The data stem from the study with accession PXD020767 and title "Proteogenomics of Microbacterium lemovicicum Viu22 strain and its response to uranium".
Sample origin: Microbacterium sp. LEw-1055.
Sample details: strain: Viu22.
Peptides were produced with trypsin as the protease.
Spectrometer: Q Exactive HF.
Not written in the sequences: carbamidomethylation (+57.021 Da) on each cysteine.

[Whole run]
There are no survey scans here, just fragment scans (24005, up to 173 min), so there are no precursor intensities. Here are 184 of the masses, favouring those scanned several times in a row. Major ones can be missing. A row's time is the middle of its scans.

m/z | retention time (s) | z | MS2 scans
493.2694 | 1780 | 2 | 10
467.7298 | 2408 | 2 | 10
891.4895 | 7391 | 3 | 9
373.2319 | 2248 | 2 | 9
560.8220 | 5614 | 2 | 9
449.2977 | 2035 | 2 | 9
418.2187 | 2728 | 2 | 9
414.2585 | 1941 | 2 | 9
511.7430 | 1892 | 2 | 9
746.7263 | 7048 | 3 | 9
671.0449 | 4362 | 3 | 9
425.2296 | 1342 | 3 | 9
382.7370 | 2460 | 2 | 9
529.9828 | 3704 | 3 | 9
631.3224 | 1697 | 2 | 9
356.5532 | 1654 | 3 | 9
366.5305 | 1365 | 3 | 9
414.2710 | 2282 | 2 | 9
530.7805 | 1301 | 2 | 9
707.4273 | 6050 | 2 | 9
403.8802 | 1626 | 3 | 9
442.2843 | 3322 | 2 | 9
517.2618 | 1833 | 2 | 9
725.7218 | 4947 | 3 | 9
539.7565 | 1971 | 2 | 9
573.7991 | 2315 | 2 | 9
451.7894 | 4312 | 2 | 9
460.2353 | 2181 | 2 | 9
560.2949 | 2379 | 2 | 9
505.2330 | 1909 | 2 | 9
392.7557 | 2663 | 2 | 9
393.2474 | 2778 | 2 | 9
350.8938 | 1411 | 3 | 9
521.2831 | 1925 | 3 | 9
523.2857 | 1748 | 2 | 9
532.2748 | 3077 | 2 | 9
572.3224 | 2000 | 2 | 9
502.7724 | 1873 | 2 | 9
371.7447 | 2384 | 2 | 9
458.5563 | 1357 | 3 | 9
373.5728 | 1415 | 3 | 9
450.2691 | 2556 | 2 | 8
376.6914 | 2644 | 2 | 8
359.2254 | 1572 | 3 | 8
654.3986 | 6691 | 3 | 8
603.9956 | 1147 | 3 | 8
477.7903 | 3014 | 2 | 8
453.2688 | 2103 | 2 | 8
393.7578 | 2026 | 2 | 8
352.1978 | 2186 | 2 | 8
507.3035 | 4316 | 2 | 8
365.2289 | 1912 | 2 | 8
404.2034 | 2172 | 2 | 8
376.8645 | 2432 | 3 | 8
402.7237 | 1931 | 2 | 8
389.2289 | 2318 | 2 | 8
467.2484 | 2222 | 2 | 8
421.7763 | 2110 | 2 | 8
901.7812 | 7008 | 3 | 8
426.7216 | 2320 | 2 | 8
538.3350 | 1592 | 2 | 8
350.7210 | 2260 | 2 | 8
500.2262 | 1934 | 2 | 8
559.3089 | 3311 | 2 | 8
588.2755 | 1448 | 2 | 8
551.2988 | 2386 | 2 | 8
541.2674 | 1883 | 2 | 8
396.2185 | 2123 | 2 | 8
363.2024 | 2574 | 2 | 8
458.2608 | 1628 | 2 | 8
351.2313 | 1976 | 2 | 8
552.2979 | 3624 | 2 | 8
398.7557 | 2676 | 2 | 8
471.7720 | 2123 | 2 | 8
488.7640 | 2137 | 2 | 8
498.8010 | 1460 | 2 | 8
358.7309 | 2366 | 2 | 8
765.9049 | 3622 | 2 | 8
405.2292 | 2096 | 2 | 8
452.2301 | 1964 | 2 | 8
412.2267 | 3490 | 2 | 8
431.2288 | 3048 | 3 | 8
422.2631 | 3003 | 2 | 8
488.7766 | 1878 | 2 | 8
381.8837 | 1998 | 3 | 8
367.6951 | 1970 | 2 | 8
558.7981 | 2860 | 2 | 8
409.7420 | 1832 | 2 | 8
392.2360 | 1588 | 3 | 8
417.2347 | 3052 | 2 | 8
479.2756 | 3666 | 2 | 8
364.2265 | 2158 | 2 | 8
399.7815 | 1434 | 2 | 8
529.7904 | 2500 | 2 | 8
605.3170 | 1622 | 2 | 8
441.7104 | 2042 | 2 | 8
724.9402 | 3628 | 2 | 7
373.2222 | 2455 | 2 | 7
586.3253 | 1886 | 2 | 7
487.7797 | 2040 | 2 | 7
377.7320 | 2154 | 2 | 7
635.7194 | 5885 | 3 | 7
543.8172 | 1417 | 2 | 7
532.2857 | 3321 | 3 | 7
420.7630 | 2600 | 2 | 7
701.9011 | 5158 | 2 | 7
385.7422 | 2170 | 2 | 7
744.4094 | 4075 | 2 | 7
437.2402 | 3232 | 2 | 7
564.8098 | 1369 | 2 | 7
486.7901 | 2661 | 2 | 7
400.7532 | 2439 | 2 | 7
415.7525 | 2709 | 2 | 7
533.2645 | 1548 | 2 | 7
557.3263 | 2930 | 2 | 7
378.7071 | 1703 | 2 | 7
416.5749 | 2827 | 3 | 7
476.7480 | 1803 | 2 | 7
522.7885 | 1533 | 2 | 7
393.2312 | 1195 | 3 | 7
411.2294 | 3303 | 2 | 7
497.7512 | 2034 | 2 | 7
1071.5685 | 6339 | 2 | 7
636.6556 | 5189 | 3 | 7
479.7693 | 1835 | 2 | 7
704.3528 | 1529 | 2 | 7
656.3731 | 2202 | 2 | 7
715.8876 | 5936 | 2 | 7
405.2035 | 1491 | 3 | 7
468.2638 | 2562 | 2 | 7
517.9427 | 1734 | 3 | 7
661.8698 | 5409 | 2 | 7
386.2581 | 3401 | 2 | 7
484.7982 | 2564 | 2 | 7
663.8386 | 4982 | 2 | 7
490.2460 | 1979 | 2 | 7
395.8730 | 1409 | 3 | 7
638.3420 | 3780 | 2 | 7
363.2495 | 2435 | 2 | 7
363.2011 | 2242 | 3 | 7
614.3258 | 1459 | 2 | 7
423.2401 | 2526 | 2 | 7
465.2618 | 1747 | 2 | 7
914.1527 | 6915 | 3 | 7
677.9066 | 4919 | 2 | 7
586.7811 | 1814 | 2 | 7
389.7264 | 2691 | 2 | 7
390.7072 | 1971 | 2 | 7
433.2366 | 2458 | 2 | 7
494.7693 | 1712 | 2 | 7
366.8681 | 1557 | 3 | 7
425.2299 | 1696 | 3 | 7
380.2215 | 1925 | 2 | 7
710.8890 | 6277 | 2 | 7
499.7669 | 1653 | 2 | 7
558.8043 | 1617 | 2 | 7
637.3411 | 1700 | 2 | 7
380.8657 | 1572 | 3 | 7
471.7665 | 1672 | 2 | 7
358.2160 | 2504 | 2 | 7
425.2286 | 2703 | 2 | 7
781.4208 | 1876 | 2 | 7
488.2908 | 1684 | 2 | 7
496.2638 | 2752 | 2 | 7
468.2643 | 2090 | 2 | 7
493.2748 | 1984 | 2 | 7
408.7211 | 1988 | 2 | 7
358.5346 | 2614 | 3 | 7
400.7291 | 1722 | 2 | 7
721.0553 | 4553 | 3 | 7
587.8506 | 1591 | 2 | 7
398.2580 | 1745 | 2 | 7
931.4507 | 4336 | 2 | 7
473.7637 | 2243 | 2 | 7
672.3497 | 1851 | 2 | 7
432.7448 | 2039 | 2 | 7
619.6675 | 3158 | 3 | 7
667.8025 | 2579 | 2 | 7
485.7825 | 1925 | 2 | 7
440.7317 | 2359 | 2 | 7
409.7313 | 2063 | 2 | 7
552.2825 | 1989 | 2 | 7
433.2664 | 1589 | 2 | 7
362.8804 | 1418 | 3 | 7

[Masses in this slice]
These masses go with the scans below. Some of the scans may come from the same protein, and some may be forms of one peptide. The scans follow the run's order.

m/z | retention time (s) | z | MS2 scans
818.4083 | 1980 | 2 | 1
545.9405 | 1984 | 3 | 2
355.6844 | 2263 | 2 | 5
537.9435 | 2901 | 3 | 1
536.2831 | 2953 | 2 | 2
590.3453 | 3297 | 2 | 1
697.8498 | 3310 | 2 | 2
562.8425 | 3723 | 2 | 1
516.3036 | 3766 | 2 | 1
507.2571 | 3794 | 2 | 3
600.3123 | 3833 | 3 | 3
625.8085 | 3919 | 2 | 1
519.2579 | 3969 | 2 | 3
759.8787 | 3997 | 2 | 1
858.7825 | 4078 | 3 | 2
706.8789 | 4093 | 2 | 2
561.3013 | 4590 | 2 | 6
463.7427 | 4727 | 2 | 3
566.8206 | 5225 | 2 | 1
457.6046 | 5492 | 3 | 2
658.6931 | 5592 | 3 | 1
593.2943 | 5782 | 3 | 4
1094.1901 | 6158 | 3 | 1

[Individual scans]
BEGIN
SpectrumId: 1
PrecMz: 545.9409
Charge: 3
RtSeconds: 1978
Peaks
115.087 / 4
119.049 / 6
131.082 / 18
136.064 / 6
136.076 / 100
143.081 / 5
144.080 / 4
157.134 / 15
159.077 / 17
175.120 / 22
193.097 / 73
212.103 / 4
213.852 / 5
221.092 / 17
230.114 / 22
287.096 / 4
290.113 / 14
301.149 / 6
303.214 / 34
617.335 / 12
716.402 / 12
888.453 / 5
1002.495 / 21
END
Fragment ions:
ion	m/z
y1+	175.12
y2+	303.21
y5+	617.34
y6+	716.40
y8+	888.45
y9+	1002.50
b2+	221.09
b3-H2O+	290.11
a2+	193.10
int. AA-CO	115.09
int. SA-CO	131.08
int. AA	143.08
int. SA	159.08
int. SAA-H2O	212.10
int. SAA	230.11
int. NGD	287.10
int. SAAA	301.15
imm Y	136.08
Top hit: GYSAAAINGDVAQDKR
Posterior probability: 0.90
Other possibilities: none

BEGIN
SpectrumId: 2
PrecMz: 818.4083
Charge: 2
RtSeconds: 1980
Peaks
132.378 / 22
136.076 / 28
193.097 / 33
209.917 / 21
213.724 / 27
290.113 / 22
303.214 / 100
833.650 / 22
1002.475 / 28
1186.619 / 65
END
Fragment ions:
ion	m/z
y2+	303.21
y11+	1186.62
b3-H2O+	290.11
a2+	193.10
imm Y	136.08
Top hit: GYSAAAINGDVAQDKR
Posterior probability: 0.60
Other possibilities: none of these, 0.40

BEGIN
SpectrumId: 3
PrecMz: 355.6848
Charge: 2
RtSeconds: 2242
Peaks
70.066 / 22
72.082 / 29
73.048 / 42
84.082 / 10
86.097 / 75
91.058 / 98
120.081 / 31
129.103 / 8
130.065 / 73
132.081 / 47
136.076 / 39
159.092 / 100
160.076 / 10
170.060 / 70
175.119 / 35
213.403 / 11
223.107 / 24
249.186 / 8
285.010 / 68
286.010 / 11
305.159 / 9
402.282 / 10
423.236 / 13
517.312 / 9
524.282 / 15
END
Fragment ions: none made
Top hit: unassigned

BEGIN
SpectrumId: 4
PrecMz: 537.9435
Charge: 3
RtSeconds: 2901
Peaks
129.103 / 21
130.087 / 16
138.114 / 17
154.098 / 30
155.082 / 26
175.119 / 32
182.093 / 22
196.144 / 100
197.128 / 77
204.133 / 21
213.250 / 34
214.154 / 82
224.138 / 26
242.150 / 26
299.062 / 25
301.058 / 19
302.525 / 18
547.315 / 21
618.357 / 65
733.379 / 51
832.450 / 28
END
Fragment ions: none made
Top hit: unassigned

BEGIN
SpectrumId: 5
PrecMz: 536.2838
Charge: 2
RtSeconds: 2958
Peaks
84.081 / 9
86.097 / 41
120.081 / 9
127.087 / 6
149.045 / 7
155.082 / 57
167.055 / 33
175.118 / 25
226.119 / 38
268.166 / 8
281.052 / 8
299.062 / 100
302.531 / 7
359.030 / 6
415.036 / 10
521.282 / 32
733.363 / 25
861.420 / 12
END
Fragment ions:
ion	m/z
y1+	175.12
y4+	521.28
y6+	733.36
y8+	861.42
b3+	268.17
int. PGA	226.12
imm L/I	86.10
imm F	120.08
Top hit: LPGAPDAFQR
Posterior probability: 0.99
Other possibilities: none

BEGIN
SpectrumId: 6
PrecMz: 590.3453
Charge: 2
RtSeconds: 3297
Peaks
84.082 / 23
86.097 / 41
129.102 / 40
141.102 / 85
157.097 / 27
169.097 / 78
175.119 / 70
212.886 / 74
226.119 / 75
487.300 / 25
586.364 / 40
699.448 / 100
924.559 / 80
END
Fragment ions:
ion	m/z
y1+	175.12
y4+	487.30
y5+	586.36
y6+	699.45
y8+	924.56
b2+	169.10
a2+	141.10
int. PQ	226.12
imm L/I	86.10
Top hit: APSPQLVAQLR
Posterior probability: 0.99
Other possibilities: none

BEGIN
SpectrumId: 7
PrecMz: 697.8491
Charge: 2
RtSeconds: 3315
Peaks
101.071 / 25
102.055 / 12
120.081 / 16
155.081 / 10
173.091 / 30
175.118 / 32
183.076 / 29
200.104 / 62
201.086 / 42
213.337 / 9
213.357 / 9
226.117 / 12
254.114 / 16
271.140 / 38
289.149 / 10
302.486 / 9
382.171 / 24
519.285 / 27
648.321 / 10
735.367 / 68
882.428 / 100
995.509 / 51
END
Fragment ions:
ion	m/z
y1+	175.12
y5+	519.29
y6+	648.32
y7+	735.37
y8+	882.43
y9+	995.51
b2+	201.09
b2-H2O+	183.08
b3-H2O+	254.11
b4-H2O+	382.17
a1+	102.06
a2+	173.09
int. AQ	200.10
int. AAQ	271.14
imm Q	101.07
imm F	120.08
Top hit: EAAQLFSESSVAR
Posterior probability: 0.99
Other possibilities: none

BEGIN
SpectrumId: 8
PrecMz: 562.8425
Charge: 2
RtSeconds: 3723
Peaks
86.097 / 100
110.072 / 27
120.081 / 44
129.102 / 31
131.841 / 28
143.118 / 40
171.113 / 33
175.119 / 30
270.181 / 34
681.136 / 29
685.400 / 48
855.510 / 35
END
Fragment ions:
ion	m/z
y1+	175.12
y7+	685.40
y9+	855.51
b2+	171.11
b3+	270.18
a2+	143.12
imm L/I	86.10
Top hit: GLVAVASAIPAR
Posterior probability: 0.90
Other possibilities: none

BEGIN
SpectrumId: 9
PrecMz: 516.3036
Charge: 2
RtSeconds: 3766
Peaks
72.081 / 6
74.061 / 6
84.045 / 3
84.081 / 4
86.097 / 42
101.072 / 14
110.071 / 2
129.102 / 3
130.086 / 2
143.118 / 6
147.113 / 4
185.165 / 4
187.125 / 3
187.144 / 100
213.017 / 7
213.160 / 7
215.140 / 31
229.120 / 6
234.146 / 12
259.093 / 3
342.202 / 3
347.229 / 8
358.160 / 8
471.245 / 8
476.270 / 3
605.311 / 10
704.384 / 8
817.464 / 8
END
Fragment ions:
ion	m/z
y1+	147.11
y2+	234.15
y3+	347.23
y4+	476.27
y5+	605.31
y6+	704.38
y7+	817.46
b2+	215.14
y1-H2O+	129.10
y1-NH3+	130.09
a1+	74.06
a2+	187.14
int. IV-CO	185.17
int. IV	213.16
int. VE	229.12
int. EE	259.09
int. IVE	342.20
int. VEE	358.16
int. IVEE	471.25
imm V	72.08
imm E-H2O	84.05
imm K-NH3	84.08
imm L/I	86.10
Top hit: TLIVEELSK
Posterior probability: 0.99
Other possibilities: none

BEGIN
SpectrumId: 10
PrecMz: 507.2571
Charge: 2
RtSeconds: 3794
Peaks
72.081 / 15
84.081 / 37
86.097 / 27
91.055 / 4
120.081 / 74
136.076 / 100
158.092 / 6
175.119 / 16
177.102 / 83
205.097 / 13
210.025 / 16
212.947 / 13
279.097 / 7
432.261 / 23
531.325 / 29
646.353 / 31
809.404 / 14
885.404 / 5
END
Fragment ions:
ion	m/z
y1+	175.12
y4+	432.26
y5+	531.33
y6+	646.35
b2+	205.10
y1-NH3+	158.09
a2+	177.10
int. YD	279.10
imm V	72.08
imm L/I	86.10
imm F	120.08
imm Y	136.08
Top hit: GFYDVSGLR
Posterior probability: 0.99
Other possibilities: none
Protein: Coproheme decarboxylase (chdC, A0A4Y3QR01, Microbacterium testaceum)

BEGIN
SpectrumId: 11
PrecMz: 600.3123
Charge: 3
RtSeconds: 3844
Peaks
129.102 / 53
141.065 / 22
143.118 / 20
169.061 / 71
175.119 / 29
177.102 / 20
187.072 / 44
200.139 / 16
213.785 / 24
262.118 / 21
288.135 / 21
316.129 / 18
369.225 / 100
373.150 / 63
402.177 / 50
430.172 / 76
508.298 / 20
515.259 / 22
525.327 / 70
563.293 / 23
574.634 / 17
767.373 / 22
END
Fragment ions:
ion	m/z
y1+	175.12
y3+	369.23
y4+	525.33
y11++	563.29
b2+	187.07
y4-NH3+	508.30
y7-NH3+	767.37
b2-H2O+	169.06
b3-H2O+	316.13
b4-H2O+	373.15
b5-H2O+	430.17
int. GFG	262.12
Top hit: EGFGGILGVGQGSDRPPR
Posterior probability: 0.90
Other possibilities: none

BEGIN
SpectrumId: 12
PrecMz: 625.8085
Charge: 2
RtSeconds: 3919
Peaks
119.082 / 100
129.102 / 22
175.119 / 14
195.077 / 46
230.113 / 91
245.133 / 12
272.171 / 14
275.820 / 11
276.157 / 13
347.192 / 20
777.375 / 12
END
Fragment ions:
ion	m/z
y2+	276.16
y3+	347.19
y7+	777.38
b2+	230.11
y1-H2O+	129.10
Top hit: TQMLMDAIAEK
Posterior probability: 0.90
Other possibilities: none

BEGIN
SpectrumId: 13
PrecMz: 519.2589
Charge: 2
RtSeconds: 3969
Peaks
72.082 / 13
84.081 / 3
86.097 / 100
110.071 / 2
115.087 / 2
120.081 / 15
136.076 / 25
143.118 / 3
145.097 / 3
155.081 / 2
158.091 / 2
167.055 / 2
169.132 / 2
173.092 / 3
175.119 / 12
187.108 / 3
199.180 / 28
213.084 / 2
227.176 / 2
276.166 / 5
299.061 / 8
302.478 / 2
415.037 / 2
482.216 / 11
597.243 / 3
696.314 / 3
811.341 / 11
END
Fragment ions:
ion	m/z
y1+	175.12
y3+	482.22
y4+	597.24
y5+	696.31
y6+	811.34
b2+	227.18
y1-NH3+	158.09
a2+	199.18
imm V	72.08
imm L/I	86.10
imm F	120.08
Top hit: LIDVDCFR
Posterior probability: 0.99
Other possibilities: none

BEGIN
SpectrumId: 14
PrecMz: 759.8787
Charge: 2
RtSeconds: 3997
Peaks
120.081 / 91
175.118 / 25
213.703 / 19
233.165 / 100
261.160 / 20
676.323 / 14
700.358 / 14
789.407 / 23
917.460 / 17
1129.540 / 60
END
Fragment ions:
ion	m/z
y1+	175.12
y6+	676.32
y7+	789.41
y9+	917.46
y11+	1129.54
b2+	261.16
a2+	233.17
imm F	120.08
Top hit: FLEPDGALSEEGVR
Posterior probability: 0.90
Other possibilities: none

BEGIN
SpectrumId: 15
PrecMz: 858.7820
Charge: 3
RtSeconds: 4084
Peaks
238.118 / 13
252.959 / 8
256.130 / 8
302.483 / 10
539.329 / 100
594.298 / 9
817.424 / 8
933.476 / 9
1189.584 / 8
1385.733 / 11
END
Fragment ions:
ion	m/z
y5+	539.33
y7+	817.42
y13+	1385.73
b6+	594.30
b9+	933.48
b12+	1189.58
int. GTP-H2O	238.12
int. GTP	256.13
Top hit: LQGHGTPLEAGQPASVTLYDPAPVR
Posterior probability: 0.60
Other possibilities: none of these, 0.40

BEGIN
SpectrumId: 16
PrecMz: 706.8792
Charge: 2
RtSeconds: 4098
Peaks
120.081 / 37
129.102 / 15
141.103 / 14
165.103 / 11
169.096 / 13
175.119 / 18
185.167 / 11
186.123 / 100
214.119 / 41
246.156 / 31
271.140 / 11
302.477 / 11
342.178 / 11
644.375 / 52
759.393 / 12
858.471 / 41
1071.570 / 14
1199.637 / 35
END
Fragment ions:
ion	m/z
y1+	175.12
y2+	246.16
y6+	644.38
y7+	759.39
y8+	858.47
y10+	1071.57
y12+	1199.64
b2+	214.12
b3+	271.14
b4+	342.18
a2+	186.12
Top hit: NVGANVVDGIVEAR
Posterior probability: 0.99
Other possibilities: none

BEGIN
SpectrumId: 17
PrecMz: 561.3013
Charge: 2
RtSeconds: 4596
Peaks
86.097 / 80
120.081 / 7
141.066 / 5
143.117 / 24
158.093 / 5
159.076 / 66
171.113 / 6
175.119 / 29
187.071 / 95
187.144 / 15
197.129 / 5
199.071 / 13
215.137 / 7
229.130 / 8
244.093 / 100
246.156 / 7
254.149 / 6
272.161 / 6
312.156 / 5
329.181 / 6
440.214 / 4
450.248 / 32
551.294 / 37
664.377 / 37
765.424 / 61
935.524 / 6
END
Fragment ions:
ion	m/z
y1+	175.12
y2+	246.16
y4+	450.25
y5+	551.29
y6+	664.38
y7+	765.42
y9+	935.52
b2+	187.07
b3+	244.09
y1-NH3+	158.09
y2-NH3+	229.13
b5-H2O+	440.21
a2+	159.08
int. GL-CO	143.12
int. GL	171.11
int. LT-CO	187.14
int. LT-H2O	197.13
int. LT	215.14
int. GLT-H2O	254.15
int. GLT	272.16
imm L/I	86.10
imm F	120.08
Top hit: DAGLTLTGFAR
Posterior probability: 0.99
Other possibilities: none

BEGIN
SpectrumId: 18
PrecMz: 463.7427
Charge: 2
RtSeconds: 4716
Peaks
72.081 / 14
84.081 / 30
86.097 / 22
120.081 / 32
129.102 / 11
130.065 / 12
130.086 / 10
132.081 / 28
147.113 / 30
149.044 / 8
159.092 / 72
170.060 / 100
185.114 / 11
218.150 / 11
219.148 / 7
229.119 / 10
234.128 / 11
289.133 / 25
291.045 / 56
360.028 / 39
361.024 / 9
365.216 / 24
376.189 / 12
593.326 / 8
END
Fragment ions:
ion	m/z
y1+	147.11
y2+	218.15
y3+	365.22
y5+	593.33
y1-H2O+	129.10
y1-NH3+	130.09
int. FVE	376.19
imm V	72.08
imm K-NH3	84.08
imm F	120.08
imm W	159.09
Top hit: WFVEFAK
Posterior probability: 0.99
Other possibilities: none

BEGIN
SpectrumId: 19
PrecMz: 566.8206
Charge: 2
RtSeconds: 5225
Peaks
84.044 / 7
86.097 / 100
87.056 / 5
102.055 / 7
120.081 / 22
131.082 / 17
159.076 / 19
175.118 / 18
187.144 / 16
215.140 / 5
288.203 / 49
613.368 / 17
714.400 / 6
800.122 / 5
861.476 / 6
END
Fragment ions:
ion	m/z
y1+	175.12
y2+	288.20
y5+	613.37
y7+	861.48
b2+	159.08
a2+	131.08
imm L/I	86.10
imm F	120.08
Top hit: SALFTPLDLR
Posterior probability: 0.99
Other possibilities: none

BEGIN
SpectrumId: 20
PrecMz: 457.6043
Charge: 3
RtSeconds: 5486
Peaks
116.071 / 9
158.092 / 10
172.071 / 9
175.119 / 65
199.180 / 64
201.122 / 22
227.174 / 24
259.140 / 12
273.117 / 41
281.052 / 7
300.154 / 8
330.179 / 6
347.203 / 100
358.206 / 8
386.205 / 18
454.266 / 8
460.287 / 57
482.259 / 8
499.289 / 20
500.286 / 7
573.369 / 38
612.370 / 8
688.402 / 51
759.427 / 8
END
Fragment ions:
ion	m/z
y1+	175.12
y3+	347.20
y4+	460.29
y5+	573.37
y6+	688.40
y7+	759.43
b2+	227.17
b5+	499.29
b6+	612.37
y1-NH3+	158.09
y2-NH3+	259.14
y3-NH3+	330.18
b5-NH3+	482.26
a2+	199.18
int. GN	172.07
int. TGN	273.12
int. LAD	300.15
int. ITGN	386.21
Top hit: IITGNLADLIATR
Posterior probability: 0.99
Other possibilities: none

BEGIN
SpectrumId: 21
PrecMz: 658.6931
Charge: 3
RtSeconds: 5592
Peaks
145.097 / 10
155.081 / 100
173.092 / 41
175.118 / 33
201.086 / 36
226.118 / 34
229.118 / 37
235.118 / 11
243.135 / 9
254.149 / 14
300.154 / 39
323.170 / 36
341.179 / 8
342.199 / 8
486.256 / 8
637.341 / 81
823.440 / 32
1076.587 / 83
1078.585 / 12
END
Fragment ions:
ion	m/z
y1+	175.12
y5+	637.34
y7+	823.44
y10+	1076.59
b2+	173.09
b5+	486.26
b2-H2O+	155.08
b3-H2O+	226.12
a2+	145.10
int. AE	201.09
int. LD	229.12
int. PH	235.12
int. EL	243.14
int. PGV	254.15
int. LDA	300.15
int. PGVS	341.18
int. LLD	342.20
Top hit: ATAELLDALPGVSVPHLDR
Posterior probability: 0.90
Other possibilities: none

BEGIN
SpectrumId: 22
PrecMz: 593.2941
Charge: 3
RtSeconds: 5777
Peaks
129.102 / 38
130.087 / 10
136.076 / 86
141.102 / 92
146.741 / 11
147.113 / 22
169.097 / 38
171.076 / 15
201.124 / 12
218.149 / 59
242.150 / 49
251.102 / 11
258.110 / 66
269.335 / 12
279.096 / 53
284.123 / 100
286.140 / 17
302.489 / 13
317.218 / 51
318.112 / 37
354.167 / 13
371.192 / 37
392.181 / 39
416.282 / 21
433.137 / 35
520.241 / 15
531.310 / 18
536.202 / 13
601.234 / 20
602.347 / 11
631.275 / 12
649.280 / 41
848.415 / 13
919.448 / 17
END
Fragment ions:
ion	m/z
y1+	147.11
y2+	218.15
y3+	317.22
y4+	416.28
y5+	531.31
y6+	602.35
y8+	848.42
y9+	919.45
b2+	279.10
b3+	392.18
b4+	520.24
b5+	649.28
y1-H2O+	129.10
y1-NH3+	130.09
y2-NH3+	201.12
b5-H2O+	631.28
a2+	251.10
int. PA-CO	141.10
int. PA	169.10
int. IQ	242.15
int. QE	258.11
int. PAD	284.12
int. ADV	286.14
int. ADM	318.11
int. IQE	371.19
int. DMAD	433.14
imm Y	136.08
Top hit: YDIQEIPADMADVVAK
Posterior probability: 0.99
Other possibilities: none

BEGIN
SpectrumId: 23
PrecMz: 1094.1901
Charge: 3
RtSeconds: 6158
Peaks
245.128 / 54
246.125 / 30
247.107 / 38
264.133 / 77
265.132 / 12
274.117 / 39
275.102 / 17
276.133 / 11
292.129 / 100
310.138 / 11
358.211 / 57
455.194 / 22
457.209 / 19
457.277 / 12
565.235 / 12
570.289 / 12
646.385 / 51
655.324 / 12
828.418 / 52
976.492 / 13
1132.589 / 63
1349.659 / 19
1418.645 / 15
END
Fragment ions:
ion	m/z
y6+	646.39
y9+	976.49
y11+	1132.59
b2+	292.13
b3+	455.19
b2-H2O+	274.12
b2-NH3+	275.10
b4-H2O+	565.24
a2+	264.13
int. FP	245.13
int. QF	276.13
Top hit: QYYQFPDDLDVDRYTIDGVSQDTISAVR as its M+1 isotope
Posterior probability: 0.60
Other possibilities: none of these, 0.40

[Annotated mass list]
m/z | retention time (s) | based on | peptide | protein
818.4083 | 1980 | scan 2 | GYSAAAINGDVAQDKR (uncertain) | -
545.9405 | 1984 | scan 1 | GYSAAAINGDVAQDKR | -
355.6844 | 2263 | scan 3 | unlabelled | -
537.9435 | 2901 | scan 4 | unlabelled | -
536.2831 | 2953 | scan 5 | LPGAPDAFQR | -
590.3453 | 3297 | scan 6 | APSPQLVAQLR | -
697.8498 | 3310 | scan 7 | EAAQLFSESSVAR | -
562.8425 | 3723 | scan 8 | GLVAVASAIPAR | -
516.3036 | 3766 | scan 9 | TLIVEELSK | -
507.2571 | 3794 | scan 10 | GFYDVSGLR | chdC
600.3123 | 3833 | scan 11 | EGFGGILGVGQGSDRPPR | -
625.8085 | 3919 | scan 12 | TQMLMDAIAEK | -
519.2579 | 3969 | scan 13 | LIDVDCFR | -
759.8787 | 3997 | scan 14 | FLEPDGALSEEGVR | -
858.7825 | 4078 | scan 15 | LQGHGTPLEAGQPASVTLYDPAPVR (uncertain) | -
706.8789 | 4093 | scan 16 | NVGANVVDGIVEAR | -
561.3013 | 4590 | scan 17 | DAGLTLTGFAR | -
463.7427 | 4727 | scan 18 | WFVEFAK | -
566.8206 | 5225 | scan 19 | SALFTPLDLR | -
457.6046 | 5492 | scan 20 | IITGNLADLIATR | -
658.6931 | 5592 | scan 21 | ATAELLDALPGVSVPHLDR | -
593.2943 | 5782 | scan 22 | YDIQEIPADMADVVAK | -
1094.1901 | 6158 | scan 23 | QYYQFPDDLDVDRYTIDGVSQDTISAVR as its M+1 isotope (uncertain) | -